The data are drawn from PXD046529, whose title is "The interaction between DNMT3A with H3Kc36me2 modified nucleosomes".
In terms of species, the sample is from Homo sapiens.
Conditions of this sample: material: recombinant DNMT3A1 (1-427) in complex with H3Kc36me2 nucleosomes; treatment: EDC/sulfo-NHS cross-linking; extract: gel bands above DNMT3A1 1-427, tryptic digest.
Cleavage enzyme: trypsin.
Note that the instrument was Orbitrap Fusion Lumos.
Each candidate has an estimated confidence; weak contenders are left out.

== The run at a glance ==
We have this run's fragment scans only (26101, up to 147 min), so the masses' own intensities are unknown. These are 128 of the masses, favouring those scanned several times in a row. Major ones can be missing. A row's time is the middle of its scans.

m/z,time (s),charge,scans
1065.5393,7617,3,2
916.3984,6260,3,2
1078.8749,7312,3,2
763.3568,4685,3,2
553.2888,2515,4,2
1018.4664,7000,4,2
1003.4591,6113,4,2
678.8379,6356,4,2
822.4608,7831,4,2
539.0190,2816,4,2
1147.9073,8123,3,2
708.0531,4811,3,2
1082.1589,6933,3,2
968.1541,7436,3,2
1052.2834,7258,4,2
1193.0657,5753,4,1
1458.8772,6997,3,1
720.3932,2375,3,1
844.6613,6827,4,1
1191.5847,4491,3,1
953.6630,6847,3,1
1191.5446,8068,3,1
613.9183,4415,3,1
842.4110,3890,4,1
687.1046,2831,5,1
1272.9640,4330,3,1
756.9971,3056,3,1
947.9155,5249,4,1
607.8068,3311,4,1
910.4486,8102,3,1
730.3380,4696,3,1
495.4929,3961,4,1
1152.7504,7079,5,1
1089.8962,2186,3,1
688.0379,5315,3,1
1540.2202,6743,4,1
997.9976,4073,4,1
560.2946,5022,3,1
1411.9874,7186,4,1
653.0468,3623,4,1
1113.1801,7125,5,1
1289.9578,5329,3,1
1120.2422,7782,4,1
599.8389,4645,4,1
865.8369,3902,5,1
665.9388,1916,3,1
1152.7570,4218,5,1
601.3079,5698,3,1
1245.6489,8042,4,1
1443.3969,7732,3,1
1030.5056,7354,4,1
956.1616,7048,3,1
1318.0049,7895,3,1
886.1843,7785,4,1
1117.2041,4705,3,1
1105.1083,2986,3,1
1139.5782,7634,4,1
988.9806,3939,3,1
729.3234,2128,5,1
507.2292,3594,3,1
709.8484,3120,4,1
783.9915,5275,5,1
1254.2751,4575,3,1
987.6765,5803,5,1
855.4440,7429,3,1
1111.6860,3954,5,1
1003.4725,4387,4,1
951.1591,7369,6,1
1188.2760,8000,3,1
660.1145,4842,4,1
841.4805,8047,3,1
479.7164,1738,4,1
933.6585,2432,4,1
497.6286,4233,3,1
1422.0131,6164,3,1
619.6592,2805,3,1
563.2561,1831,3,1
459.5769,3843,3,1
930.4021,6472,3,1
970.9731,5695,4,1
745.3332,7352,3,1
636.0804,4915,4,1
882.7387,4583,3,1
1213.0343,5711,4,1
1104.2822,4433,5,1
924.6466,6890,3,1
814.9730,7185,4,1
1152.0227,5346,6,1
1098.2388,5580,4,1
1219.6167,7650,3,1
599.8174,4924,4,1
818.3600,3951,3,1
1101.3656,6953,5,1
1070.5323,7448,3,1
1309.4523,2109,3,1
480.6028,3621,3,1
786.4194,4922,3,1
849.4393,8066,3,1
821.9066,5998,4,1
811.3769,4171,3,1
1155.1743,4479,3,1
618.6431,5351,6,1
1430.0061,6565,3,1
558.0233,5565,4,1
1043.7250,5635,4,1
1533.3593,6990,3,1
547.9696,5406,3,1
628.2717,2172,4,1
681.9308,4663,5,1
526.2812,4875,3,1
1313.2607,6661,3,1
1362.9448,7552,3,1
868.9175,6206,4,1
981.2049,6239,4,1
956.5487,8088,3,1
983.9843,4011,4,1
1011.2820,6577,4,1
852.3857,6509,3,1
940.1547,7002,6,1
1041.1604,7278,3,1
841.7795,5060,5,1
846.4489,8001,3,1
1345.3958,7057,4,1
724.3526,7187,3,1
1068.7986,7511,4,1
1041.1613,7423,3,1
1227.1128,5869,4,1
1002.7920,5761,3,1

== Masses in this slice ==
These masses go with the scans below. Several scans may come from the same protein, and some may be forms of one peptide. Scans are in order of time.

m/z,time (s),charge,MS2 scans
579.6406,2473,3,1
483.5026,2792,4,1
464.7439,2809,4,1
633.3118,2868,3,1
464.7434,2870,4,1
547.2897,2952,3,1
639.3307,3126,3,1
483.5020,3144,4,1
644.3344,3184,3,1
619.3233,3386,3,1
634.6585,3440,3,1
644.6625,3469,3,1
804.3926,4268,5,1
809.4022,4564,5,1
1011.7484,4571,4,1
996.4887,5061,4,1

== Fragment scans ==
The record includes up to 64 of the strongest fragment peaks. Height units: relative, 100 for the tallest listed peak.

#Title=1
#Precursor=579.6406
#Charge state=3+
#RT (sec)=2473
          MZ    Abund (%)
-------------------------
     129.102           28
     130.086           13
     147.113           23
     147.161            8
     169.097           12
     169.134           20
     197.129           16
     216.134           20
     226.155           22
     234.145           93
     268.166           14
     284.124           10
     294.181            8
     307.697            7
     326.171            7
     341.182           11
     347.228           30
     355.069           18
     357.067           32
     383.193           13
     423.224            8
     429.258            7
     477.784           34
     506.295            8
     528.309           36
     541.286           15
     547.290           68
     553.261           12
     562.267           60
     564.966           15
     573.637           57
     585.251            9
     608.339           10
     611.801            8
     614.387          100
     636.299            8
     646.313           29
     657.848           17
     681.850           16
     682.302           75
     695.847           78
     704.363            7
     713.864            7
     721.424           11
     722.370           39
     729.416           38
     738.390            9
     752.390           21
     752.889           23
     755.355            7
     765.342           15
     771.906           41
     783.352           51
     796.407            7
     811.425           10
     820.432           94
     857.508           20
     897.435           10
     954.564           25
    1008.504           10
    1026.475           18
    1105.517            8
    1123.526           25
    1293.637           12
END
Peak assignments: y1 +K (147.113), y2 +S (234.145), y3 +I (347.228), y6 +PAV (614.387), y6^2+ (307.697), y7 +D (729.416), y8 +K (857.508), y8^2+ (429.258), y9 +P (954.564), y9^2+ (477.784), y10^2+ +T (528.309), y13^2+ +SGD (657.848), y14^2+ +E (722.370), y15^2+ +V (771.906), y16^2+ +P (820.432), y16^3+ (547.290), b3 +PPV (294.181), b4 +E (423.224), b7 +SGD (682.302), b8 +T (783.352), b10 +PK (1008.504), b11 +D (1123.526), b11^2+ (562.267), b13^2+ +PA (646.313), b14^2+ +V (695.847), b15^2+ +I (752.390), y1-H2O (129.102), y1-NH3 (130.086), y2-H2O (216.134), y16-H2O^2+ (811.425), b8-H2O (765.342), b11-H2O (1105.517), b11-H2O^2+ (553.261), a8 (755.355), parent-H2O^3+ (573.637), internal PA (169.097), internal PV-CO (169.134), internal PV (197.129), internal PK (226.155), internal PAV (268.166), internal DPA (284.124), internal PVE (326.171), internal PKD (341.182), internal DPAV (383.193), internal PVESGD (585.251), internal PKDPAV (608.339), b15^2+ M+1 (752.889)
Possible identities:
#1 PPVESGDTPKDPAVISK | 99%

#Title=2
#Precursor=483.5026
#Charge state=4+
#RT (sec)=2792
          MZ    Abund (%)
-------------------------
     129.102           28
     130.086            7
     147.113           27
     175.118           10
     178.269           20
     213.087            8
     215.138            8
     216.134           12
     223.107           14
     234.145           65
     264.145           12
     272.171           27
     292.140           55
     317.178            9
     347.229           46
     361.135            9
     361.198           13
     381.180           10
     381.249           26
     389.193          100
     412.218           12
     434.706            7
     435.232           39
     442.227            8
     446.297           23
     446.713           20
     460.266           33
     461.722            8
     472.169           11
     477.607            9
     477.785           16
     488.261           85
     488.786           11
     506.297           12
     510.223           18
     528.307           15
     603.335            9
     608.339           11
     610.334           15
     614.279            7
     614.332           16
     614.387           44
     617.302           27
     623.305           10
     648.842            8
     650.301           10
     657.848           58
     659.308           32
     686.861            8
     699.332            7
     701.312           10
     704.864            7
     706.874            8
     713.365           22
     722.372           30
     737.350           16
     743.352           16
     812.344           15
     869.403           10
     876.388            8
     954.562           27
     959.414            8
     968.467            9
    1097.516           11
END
Against scan 1, the neutral mass is about 194.08 Da heavier. The peaks in common include that scan's y2, y3, y6, y9, y9^2+, y10^2+, y13^2+ and y14^2+. Shifted by that mass, divided by the ion's charge: that scan's b3 to 488.261 (b4 here), b4 to 617.302 (b5 here), b7 to 876.388 (b8 here), b11^2+ to 659.308 (b12^2+ here), b13^2+ to 743.352 (b14^2+ here).
Peak assignments: y1 +K (147.113), y2 +S (234.145), y3 +I (347.229), y4 +V (446.297), y6 +PA (614.387), y9 +PKD (954.562), y9^2+ (477.785), y10^2+ +T (528.307), y12^2+ +GD (614.332), y13^2+ +S (657.848), y14^2+ +E (722.372), b2 +H[Carbamidomethyl]P (292.140), b3 +P (389.193), b4 +V (488.261), b5 +E (617.302), b7^2+ +SG (381.180), b8 +D (876.388), b12^2+ (659.308), b14^2+ +PA (743.352), y1-H2O (129.102), y1-NH3 (130.086), y2-H2O (216.134), y4-NH3^2+ (215.138), y13-H2O^2+ (648.842), y14-H2O^2+ (713.365), b9-H2O (959.414), b12-H2O^2+ (650.301), a2 (264.145), a3 (361.198), a4 (460.266), internal DP (213.087), internal SGDT (361.135), internal PAVI (381.249), internal KDPA (412.218), internal DTPK (442.227), internal PKDPAV (608.339)
Possible identities:
#1 H[Carbamidomethyl]PPVESGDTPKDPAVISK | 60%
#2 [Carbamidomethyl]-HPPVESGDTPKDPAVISK | 5%
#3 something unlisted | 35%
Positional isomers that this scan does not fully resolve.

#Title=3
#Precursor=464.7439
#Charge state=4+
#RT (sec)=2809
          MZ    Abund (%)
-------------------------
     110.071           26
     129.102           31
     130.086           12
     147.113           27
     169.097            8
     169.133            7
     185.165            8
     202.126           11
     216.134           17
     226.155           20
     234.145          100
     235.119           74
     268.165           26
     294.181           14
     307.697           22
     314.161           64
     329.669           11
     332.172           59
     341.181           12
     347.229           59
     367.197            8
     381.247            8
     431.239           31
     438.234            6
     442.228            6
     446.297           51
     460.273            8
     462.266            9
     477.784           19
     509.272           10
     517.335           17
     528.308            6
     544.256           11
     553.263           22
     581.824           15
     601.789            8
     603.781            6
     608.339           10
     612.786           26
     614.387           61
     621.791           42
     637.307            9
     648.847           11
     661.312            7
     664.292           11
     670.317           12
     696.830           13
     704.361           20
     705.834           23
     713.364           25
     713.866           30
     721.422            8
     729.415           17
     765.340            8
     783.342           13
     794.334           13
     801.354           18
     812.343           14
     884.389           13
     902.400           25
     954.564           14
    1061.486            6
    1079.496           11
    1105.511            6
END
Peak assignments: y1 +K (147.113), y2 +S (234.145), y3 +I (347.229), y4 +V (446.297), y5 +A (517.335), y6 +P (614.387), y6^2+ (307.697), y7 +D (729.415), y9 +PK (954.564), y9^2+ (477.784), y10^2+ +T (528.308), y13^2+ +SGD[Dehydrated] (648.847), y14^2+ +E (713.364), b2 +HP (235.119), b3 +P (332.172), b4 +V (431.239), b8 (801.354), b9 +T (902.400), b12^2+ +PKD (621.791), b13^2+ +P (670.317), b14^2+ +A (705.834), y1-H2O (129.102), y1-NH3 (130.086), y2-H2O (216.134), y14-H2O^2+ (704.361), b3-H2O (314.161), b8-H2O (783.342), b9-H2O (884.389), b12-H2O^2+ (612.786), b13-H2O^2+ (661.312), b14-H2O^2+ (696.830), internal PA (169.097), internal PK (226.155), internal PAV (268.165), internal PPV (294.181), internal PKD (341.181), internal PAVI (381.247), internal PKDP (438.234), internal TPKD (442.228), internal PKDPA (509.272), internal PKDPAV (608.339), H immonium (110.071), y14^2+ M+1 (713.866)
Possible identities:
#1 HPPVESGD[Dehydrated]TPKDPAVISK | 40%
#2 HPPVES[Dehydrated]GDTPKDPAVISK | 40%
#3 HPPVE[Dehydrated]SGDTPKDPAVISK | 10%
Positional isomers that this scan does not fully resolve.

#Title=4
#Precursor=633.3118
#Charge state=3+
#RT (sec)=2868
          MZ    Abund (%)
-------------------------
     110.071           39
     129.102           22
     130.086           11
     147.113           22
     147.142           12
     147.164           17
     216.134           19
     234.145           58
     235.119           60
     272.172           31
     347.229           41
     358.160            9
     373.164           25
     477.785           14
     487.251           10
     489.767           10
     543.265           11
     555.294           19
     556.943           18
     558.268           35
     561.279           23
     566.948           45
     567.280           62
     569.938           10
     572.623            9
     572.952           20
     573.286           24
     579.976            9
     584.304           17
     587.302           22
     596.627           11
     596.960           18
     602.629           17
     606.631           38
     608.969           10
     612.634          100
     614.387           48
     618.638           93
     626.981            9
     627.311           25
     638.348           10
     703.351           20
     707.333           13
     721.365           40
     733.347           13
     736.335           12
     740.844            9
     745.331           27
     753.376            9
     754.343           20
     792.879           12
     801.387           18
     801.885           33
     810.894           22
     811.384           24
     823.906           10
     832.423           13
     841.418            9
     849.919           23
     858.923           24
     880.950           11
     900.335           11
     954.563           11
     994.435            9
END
Peak assignments: y1 +K (147.113), y2 +S (234.145), y3 +I (347.229), y6 +PAV (614.387), y9 +PKD (954.563), y9^2+ (477.785), b2 +HP (235.119), y1-H2O (129.102), y1-NH3 (130.086), y2-H2O (216.134), parent-H2O^3+ (627.311), H immonium (110.071)
Possible identities:
#1 HPPVESGDTPKDPAVISK plus an aluminium ion in place of three protons (+23.958 Da), site not determined | 40%
#2 something unlisted | 60%

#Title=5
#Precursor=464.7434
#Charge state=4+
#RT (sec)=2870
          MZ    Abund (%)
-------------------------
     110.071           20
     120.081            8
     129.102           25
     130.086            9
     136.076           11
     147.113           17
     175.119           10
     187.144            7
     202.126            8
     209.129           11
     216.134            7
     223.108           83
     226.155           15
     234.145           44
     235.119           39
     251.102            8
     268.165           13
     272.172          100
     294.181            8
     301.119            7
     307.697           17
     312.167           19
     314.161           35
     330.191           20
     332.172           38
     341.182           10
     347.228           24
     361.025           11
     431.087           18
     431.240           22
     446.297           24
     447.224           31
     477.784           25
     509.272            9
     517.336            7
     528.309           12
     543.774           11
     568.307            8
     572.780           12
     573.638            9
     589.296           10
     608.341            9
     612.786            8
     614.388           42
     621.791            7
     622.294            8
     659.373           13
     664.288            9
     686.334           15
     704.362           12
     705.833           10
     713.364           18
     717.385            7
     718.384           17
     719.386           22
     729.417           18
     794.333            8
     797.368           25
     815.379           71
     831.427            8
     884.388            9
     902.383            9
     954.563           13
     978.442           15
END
Peak assignments: y1 +K (147.113), y2 +S (234.145), y3 +I (347.228), y4 +V (446.297), y5 +A (517.336), y6 +P (614.388), y6^2+ (307.697), y7 +D (729.417), y9 +PK (954.563), y9^2+ (477.784), y10^2+ +T (528.309), y14^2+ (713.364), y17^3+ +PPV (573.638), b2 +HP (235.119), b3 +P (332.172), b4 +V (431.240), b12^2+ (621.791), b14^2+ +PA (705.833), y1-H2O (129.102), y1-NH3 (130.086), y2-H2O (216.134), y14-H2O^2+ (704.362), b3-H2O (314.161), b9-H2O (884.388), b12-H2O^2+ (612.786), internal PK (226.155), internal PAV (268.165), internal PPV (294.181), internal PKD (341.182), internal PKDPA (509.272), internal PKDPAV (608.341), H immonium (110.071), b12^2+ M+1 (622.294)
Possible identities:
#1 HPPVE[Dehydrated]SGDTPKDPAVISK | 35%
#2 HPPVESGD[Dehydrated]TPKDPAVISK | 30%
#3 HPPVES[Dehydrated]GDTPKDPAVISK | 25%
#4 something unlisted | 10%
Positional isomers that this scan does not fully resolve.

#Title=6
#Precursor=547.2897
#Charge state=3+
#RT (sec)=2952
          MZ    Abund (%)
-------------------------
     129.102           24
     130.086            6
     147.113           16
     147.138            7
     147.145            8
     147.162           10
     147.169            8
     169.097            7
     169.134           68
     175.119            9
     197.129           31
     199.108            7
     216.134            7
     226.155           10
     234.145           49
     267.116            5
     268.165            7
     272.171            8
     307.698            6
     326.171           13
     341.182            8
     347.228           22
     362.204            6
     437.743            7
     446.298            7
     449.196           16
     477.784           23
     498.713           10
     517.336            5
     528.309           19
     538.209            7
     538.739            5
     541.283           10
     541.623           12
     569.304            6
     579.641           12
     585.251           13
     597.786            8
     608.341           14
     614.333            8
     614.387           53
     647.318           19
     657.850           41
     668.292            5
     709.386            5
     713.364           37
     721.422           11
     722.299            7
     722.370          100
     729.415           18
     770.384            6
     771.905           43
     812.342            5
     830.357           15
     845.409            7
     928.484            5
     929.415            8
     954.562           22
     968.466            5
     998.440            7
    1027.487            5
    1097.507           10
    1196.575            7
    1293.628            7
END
Relative to scan 1, this peptide measures about 97.05 Da lighter. Shared peaks include that scan's y6^2+, y7, y9, y9^2+, y10^2+, y13^2+, y14^2+ and y15^2+. Moved by the same mass, divided by the ion's charge: scan 1's b3 to 197.129 (b2 here), b4 to 326.171 (b3 here), b7 to 585.251 (b6 here), b13^2+ to 597.786 (b12^2+ here), b14^2+ to 647.318 (b13^2+ here).
Peak assignments: y1 +K (147.113), y2 +S (234.145), y3 +I (347.228), y4 +V (446.298), y5 +A (517.336), y6 +P (614.387), y6^2+ (307.698), y7 +D (729.415), y9 +PK (954.562), y9^2+ (477.784), y10^2+ +T (528.309), y12^2+ +GD (614.333), y13^2+ +S (657.850), y14^2+ +E (722.370), y15^2+ +V (771.905), b2 +PV (197.129), b3 +E (326.171), b6 +SGD (585.251), b12^2+ (597.786), b13 +V (1293.628), b13^2+ (647.318), y1-H2O (129.102), y1-NH3 (130.086), y2-H2O (216.134), y14-H2O^2+ (713.364), b7-H2O (668.292), a2 (169.134), parent-H2O^3+ (541.283), internal PA (169.097), internal TP (199.108), internal PK (226.155), internal PAV (268.165), internal PKD (341.182), internal PKDPAV (608.341), parent-H2O^3+ M+1 (541.623)
Possible identities:
#1 PVESGDTPKDPAVISK | 99%

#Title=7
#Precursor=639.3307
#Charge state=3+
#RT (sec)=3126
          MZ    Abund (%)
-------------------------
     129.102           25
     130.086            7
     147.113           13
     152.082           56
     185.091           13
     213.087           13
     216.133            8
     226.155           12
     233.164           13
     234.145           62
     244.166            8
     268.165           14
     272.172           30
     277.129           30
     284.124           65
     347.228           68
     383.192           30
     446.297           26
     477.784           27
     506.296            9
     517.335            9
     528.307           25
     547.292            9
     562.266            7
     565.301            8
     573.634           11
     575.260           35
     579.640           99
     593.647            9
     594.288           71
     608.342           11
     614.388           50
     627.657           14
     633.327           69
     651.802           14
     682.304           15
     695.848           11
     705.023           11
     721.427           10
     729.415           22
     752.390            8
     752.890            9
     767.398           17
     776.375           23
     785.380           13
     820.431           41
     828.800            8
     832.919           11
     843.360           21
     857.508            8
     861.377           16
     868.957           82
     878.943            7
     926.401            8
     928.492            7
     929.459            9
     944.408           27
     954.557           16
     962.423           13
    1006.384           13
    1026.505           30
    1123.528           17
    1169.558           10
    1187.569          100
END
Peak assignments: none made
Possible identities: unassigned

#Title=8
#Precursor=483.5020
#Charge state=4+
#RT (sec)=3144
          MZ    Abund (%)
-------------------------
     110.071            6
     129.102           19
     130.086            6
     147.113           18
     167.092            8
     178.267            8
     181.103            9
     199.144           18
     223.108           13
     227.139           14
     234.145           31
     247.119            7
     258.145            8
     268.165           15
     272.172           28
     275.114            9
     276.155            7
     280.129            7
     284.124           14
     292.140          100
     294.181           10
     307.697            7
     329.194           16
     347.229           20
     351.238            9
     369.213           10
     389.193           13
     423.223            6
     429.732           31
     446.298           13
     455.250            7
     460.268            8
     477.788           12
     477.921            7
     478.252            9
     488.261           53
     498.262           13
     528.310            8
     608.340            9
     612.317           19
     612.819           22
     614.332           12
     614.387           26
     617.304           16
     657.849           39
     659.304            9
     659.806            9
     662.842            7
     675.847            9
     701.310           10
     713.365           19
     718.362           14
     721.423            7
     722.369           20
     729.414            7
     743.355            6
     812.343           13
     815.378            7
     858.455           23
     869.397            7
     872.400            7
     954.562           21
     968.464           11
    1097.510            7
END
Compared with scan 1, this peptide measures about 194.08 Da heavier. Recurring here: scan 1's y6, y6^2+, y7, y9, y9^2+, y10^2+, y13^2+ and y14^2+. Moved by the same mass, divided by the ion's charge: that scan's b3 to 488.261 (b4 here), b4 to 617.304 (b5 here), b11^2+ to 659.304 (b12^2+ here), b13^2+ to 743.355 (b14^2+ here).
Peak assignments: y1 +K (147.113), y2 +S (234.145), y3 +I (347.229), y4 +V (446.298), y6 +PA (614.387), y6^2+ (307.697), y7 +D (729.414), y9 +PK (954.562), y9^2+ (477.788), y10^2+ +T (528.310), y12^2+ +GD (614.332), y13^2+ +S (657.849), y14^2+ +E (722.369), b2 +H[Carbamidomethyl]P (292.140), b3 +P (389.193), b4 +V (488.261), b5 +E (617.304), b12^2+ (659.304), b14^2+ +PA (743.355), y1-H2O (129.102), y1-NH3 (130.086), y14-H2O^2+ (713.365), a1 (167.092), a4 (460.268), internal PAV (268.165), internal DPA (284.124), internal PPV (294.181), internal PPVE (423.223), internal PKDPAV (608.340), H immonium (110.071), b12^2+ M+1 (659.806)
Possible identities:
#1 H[Carbamidomethyl]PPVESGDTPKDPAVISK | 60%
#2 [Carbamidomethyl]-HPPVESGDTPKDPAVISK | 10%
#3 something unlisted | 30%
Positional isomers that this scan does not fully resolve.

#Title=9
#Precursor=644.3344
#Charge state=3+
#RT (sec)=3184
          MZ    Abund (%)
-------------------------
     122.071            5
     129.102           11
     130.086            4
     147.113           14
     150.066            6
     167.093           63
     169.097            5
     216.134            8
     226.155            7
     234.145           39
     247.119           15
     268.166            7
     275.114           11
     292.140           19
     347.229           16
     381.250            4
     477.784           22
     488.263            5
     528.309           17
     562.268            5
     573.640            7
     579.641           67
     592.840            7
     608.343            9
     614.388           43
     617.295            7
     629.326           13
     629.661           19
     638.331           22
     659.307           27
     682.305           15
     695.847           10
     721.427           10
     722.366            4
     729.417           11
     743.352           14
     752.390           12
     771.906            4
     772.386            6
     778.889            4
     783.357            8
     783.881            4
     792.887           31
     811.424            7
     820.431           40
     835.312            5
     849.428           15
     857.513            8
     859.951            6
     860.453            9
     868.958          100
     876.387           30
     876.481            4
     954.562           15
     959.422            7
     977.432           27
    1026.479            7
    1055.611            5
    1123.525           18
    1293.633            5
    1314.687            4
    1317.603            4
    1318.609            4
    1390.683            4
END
Against scan 1, the neutral mass is about 194.08 Da heavier. Shared peaks include that scan's y7, y8, y9, y9^2+, y10^2+, y14^2+, y15^2+ and y16^2+. Shifted by that mass, divided by the ion's charge: scan 1's b3 to 488.263 (b4 here), b7 to 876.387 (b8 here), b8 to 977.432 (b9 here), b11 to 1317.603 (b12 here), b11^2+ to 659.307 (b12^2+ here).
Peak assignments: y1 +K (147.113), y2 +S (234.145), y3 +I (347.229), y6 +PAV (614.388), y7 +D (729.417), y8 +K (857.513), y9 +P (954.562), y9^2+ (477.784), y10 +T (1055.611), y10^2+ (528.309), y13 +SGD (1314.687), y14^2+ +E (722.366), y15^2+ +V (771.906), y16^2+ +P (820.431), y17^2+ +P (868.958), y17^3+ (579.641), b2 +H[Carbamidomethyl]P (292.140), b4 +PV (488.263), b8 (876.387), b9 +T (977.432), b12 +PKD (1317.603), b12^2+ (659.307), b14^2+ +PA (743.352), b15^2+ +V (792.887), b16^2+ +I (849.428), y1-H2O (129.102), y1-NH3 (130.086), y2-H2O (216.134), y16-H2O^2+ (811.424), y17-H2O^2+ (859.951), b9-H2O (959.422), b15-H2O^2+ (783.881), a1 (167.093), parent-H2O^3+ (638.331), internal PA (169.097), internal PK (226.155), internal PAV (268.166), internal PAVI (381.250), internal PKDPAV (608.343), y17-H2O^2+ M+1 (860.453), b12 M+1 (1318.609)
Possible identities:
#1 H[Carbamidomethyl]PPVESGDTPKDPAVISK | 85%
#2 something unlisted | 15%

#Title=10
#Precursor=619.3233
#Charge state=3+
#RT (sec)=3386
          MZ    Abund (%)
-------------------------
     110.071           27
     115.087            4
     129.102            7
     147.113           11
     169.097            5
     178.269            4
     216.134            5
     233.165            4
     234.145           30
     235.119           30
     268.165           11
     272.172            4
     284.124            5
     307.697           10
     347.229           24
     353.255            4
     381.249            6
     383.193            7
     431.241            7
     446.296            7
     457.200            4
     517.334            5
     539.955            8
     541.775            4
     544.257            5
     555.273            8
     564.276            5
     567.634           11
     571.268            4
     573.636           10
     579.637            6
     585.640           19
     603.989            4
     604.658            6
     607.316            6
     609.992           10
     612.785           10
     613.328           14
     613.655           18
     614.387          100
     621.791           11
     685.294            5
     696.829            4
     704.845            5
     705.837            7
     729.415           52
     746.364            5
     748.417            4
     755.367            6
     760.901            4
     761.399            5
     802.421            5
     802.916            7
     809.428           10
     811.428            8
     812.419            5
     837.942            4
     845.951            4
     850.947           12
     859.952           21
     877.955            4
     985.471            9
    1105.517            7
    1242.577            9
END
Peak assignments: y1 +K (147.113), y2 +S (234.145), y3 +I (347.229), y4 +V (446.296), y5 +A (517.334), y6 +P (614.387), y6^2+ (307.697), y7 +D (729.415), y16^2+ (811.428), y17^2+ +P (859.952), y17^3+ (573.636), b2 +HP (235.119), b4 +PV (431.241), b11^2+ (564.276), b12 +D (1242.577), b12^2+ (621.791), b14^2+ +PA (705.837), b15^2+ +V (755.367), y1-H2O (129.102), y2-H2O (216.134), y14-NH3^2+ (704.845), y16-H2O^2+ (802.421), y17-H2O^2+ (850.947), b11-H2O^2+ (555.273), b12-H2O^2+ (612.785), b14-H2O^2+ (696.829), b15-H2O^2+ (746.364), internal PA (169.097), internal PAV (268.165), internal DPA (284.124), internal PAVI (381.249), internal DPAV (383.193), H immonium (110.071), y16-H2O^2+ M+1 (802.916)
Possible identities:
#1 HPPVE[Dehydrated]SGDTPKDPAVISK | 25%
#2 HPPVESGD[Dehydrated]TPKDPAVISK | 20%
#3 HPPVES[Dehydrated]GDTPKDPAVISK | 20%
#4 HPPVESGDT[Dehydrated]PKDPAVISK | 15%
Positional isomers that this scan does not fully resolve.

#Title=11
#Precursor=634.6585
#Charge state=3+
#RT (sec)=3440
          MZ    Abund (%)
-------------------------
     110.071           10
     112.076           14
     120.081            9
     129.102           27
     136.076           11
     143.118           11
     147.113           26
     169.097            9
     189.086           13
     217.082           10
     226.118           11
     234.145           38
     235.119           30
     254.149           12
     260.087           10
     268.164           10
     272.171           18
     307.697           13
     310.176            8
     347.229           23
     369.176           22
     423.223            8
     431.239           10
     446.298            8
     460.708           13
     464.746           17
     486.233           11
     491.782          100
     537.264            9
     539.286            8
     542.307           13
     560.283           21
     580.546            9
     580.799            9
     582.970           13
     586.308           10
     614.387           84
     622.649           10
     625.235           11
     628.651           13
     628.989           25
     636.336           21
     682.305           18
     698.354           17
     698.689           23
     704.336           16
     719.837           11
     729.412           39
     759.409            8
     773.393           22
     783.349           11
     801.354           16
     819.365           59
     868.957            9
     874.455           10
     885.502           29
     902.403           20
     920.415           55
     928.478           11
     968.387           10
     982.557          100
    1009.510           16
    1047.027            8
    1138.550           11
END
Compared with scan 9, the neutral mass is about 29.03 Da lighter. The peaks in common include that scan's y1, y2, y3, y6 and y7.
Peak assignments: y1 +K (147.113), y2 +S (234.145), y3 +I (347.229), y4 +V (446.298), y6 +PA (614.387), y6^2+ (307.697), y7 +D (729.412), y8 +K[Formyl] (885.502), y9 +P (982.557), y9^2+ (491.782), y10^2+ +T (542.307), b2 +HP (235.119), b4 +PV (431.239), b5 +E (560.283), b7 +SG (704.336), b8 +D (819.365), b9 +T (920.415), b9^2+ (460.708), y1-H2O (129.102), b8-H2O (801.354), b9-H2O (902.403), b14-H2O^2+ (719.837), parent-H2O^3+ (628.651), internal PA (169.097), internal ES-CO (189.086), internal ES (217.082), internal PK[Formyl] (254.149), internal SGD (260.087), internal PAV (268.164), internal PK[Formyl]D (369.176), internal PPVE (423.223), internal PK[Formyl]DPA (537.264), internal PK[Formyl]DPAV (636.336), H immonium (110.071), parent-H2O^3+ M+1 (628.989)
Possible identities:
#1 HPPVESGDTPK[Formyl]DPAVISK | 90%

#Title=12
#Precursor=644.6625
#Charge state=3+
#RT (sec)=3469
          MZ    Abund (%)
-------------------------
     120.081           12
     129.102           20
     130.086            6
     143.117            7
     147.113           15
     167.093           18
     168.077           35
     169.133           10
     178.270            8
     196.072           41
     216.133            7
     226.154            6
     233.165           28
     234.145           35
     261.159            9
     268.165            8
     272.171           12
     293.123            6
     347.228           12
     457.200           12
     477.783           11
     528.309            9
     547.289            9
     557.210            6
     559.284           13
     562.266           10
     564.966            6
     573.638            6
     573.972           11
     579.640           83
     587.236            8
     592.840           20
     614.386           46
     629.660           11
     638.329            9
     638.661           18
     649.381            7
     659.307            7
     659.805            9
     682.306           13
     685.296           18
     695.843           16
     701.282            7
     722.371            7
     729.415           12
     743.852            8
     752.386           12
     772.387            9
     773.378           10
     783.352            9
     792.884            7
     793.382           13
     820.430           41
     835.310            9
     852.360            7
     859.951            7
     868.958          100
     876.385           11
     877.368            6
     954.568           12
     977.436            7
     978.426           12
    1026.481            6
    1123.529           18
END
Peak assignments: none made
Possible identities: no confident match

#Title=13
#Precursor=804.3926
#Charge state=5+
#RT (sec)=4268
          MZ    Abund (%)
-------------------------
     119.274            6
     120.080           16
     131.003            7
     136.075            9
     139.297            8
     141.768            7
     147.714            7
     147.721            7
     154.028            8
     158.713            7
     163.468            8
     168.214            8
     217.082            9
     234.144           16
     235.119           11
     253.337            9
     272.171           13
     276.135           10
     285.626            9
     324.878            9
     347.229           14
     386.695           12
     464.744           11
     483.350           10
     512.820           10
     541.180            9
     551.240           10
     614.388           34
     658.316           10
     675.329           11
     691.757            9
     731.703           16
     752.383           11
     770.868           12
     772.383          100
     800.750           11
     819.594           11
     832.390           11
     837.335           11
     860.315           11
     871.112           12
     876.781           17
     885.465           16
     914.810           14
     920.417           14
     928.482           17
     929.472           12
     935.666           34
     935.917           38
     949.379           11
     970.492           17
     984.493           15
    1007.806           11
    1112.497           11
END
Peak assignments: y6 (675.329), y7 +P (772.383), y7^2+ (386.695), y8 +L (885.465), b2 +HP (235.119), b9 (920.417), b18^2+ (928.482)
Possible identities:
#1 HPPVESGDTPKDPAVISKSPSM[Oxidation]AQDSGASELLPNGDLEK isolated at M+1 | 50%
#2 HPPVESGDTPKDPAVISKSPSM[Oxidation]AQ[Deamidated]DSGASELLPNGDLEK | 10%
#3 something unlisted | 40%
Deamidation and a 13C precursor both add about 1 Da.

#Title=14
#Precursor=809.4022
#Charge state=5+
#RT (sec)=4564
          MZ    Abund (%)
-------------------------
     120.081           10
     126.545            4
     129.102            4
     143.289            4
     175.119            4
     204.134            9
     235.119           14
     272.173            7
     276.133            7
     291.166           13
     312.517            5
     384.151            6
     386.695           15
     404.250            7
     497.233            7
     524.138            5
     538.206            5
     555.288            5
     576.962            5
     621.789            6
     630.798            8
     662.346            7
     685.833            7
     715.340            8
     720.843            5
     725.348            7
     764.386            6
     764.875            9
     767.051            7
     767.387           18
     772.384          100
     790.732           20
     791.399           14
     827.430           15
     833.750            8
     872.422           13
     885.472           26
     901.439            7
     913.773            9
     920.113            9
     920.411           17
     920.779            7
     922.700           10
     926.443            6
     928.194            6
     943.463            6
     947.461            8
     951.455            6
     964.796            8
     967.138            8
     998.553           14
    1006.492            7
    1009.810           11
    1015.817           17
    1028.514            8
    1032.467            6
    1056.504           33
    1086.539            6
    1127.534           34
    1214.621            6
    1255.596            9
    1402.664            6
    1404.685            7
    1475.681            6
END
Peak assignments: y7 (772.384), y7^2+ (386.695), y8 +L (885.472), y9 +L (998.553), y11 +SE (1214.621), y17^2+ (872.422), b2 +HP (235.119), b9 (920.411), b12^2+ +PKD (630.798), b15^2+ +PAV (764.386), b19^3+ (662.346), b22^3+ +PSM (767.387), b24^3+ +AQ (833.750), b27^3+ +DSG (920.113), b30^3+ +ASE (1015.817), y1-H2O (129.102), y10-H2O^2+ (555.288), b11-H2O (1127.534), b12-H2O^2+ (621.789), internal PNGD (384.151), internal PNGDL (497.233)
Possible identities:
#1 HPPVESGDTPKDPAVISK[Trimethyl]SPSMAQDSGASELLPNGDLEK | 30%
#2 something unlisted | 70%

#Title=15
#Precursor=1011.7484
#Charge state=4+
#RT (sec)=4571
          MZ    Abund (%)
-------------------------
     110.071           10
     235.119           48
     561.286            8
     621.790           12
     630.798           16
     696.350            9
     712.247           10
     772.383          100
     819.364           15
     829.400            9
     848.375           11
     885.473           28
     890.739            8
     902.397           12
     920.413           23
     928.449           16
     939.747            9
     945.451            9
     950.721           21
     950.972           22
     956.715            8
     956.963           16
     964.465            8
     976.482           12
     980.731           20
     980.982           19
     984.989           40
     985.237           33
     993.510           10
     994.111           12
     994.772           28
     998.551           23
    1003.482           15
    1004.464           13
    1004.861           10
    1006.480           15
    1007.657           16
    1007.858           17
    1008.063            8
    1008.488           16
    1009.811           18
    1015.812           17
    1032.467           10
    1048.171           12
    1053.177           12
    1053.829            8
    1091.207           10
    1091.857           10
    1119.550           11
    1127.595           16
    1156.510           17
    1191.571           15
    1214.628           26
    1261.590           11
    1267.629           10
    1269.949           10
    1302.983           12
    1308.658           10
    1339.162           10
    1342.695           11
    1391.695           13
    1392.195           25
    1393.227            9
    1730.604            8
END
Peak assignments: y5 (561.286), y7 +PN (772.383), y8 +L (885.473), y9 +L (998.551), y10 +E (1127.595), y11 +S (1214.628), y13 +GA (1342.695), y27^2+ (1392.195), b2 +HP (235.119), b8 (819.364), b9 +T (920.413), b12^2+ +PKD (630.798), b30^3+ (1015.812), b32^3+ +LL (1091.207), b9-H2O (902.397), b12-H2O^2+ (621.790), H immonium (110.071)
Possible identities:
#1 HPPVESGDTPKDPAVISK[Acetyl]SPSMAQDSGASELLPNGDLEK isolated at M+1 | 80%
#2 HPPVESGDTPK[Acetyl]DPAVISKSPSMAQDSGASELLPNGDLEK isolated at M+1 | 5%
Positional isomers that this scan does not fully resolve.

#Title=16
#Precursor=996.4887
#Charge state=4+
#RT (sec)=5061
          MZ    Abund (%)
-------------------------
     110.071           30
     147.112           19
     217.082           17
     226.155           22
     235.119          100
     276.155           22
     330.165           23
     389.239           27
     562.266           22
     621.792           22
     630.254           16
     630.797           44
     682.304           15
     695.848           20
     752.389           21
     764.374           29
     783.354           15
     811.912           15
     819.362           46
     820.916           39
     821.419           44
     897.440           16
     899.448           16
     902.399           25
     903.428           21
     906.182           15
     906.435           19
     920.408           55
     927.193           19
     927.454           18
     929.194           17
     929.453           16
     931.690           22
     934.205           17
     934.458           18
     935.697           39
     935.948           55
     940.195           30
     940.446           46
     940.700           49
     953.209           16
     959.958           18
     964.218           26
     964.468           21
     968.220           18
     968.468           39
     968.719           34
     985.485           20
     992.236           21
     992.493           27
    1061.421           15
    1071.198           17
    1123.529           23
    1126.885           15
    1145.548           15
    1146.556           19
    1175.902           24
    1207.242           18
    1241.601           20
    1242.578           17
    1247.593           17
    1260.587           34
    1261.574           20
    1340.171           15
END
Peak assignments: none made
Possible identities: unknown

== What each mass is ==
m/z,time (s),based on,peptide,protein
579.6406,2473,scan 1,PPVESGDTPKDPAVISK,DNMT3A
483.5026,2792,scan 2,H[Carbamidomethyl]PPVESGDTPKDPAVISK (uncertain),"DNMT3A, if the peptide is right"
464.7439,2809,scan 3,HPPVESGD[Dehydrated]TPKDPAVISK (site uncertain),DNMT3A
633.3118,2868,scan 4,HPPVESGDTPKDPAVISK + an aluminium ion in place of three protons (+23.958 Da) (site open) (only a guess),"DNMT3A, if the peptide is right"
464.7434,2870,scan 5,HPPVE[Dehydrated]SGDTPKDPAVISK (site uncertain),DNMT3A
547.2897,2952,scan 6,PVESGDTPKDPAVISK,DNMT3A
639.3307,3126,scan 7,unknown,-
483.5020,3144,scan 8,H[Carbamidomethyl]PPVESGDTPKDPAVISK (uncertain),"DNMT3A, if the peptide is right"
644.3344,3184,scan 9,H[Carbamidomethyl]PPVESGDTPKDPAVISK,DNMT3A
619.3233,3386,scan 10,HPPVE[Dehydrated]SGDTPKDPAVISK (site uncertain),DNMT3A
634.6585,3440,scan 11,HPPVESGDTPK[Formyl]DPAVISK,DNMT3A
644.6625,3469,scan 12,unknown,-
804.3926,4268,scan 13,HPPVESGDTPKDPAVISKSPSM[Oxidation]AQDSGASELLPNGDLEK isolated at M+1 (only a guess),"DNMT3A, if the peptide is right"
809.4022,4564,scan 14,HPPVESGDTPKDPAVISK[Trimethyl]SPSMAQDSGASELLPNGDLEK (only a guess),"DNMT3A, if the peptide is right"
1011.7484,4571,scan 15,HPPVESGDTPKDPAVISK[Acetyl]SPSMAQDSGASELLPNGDLEK isolated at M+1 (site uncertain),DNMT3A
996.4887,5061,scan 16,unknown,-

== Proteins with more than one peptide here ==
- Scans 1, 3, 5, 6, 9, 10, 11 and 15: 4 peptides of DNA (cytosine-5)-methyltransferase 3A (DNMT3A, Q9Y6K1). These scans cover residues 57-95 of its 912 residues. Scans 2, 4, 8, 13 and 14 may belong here too.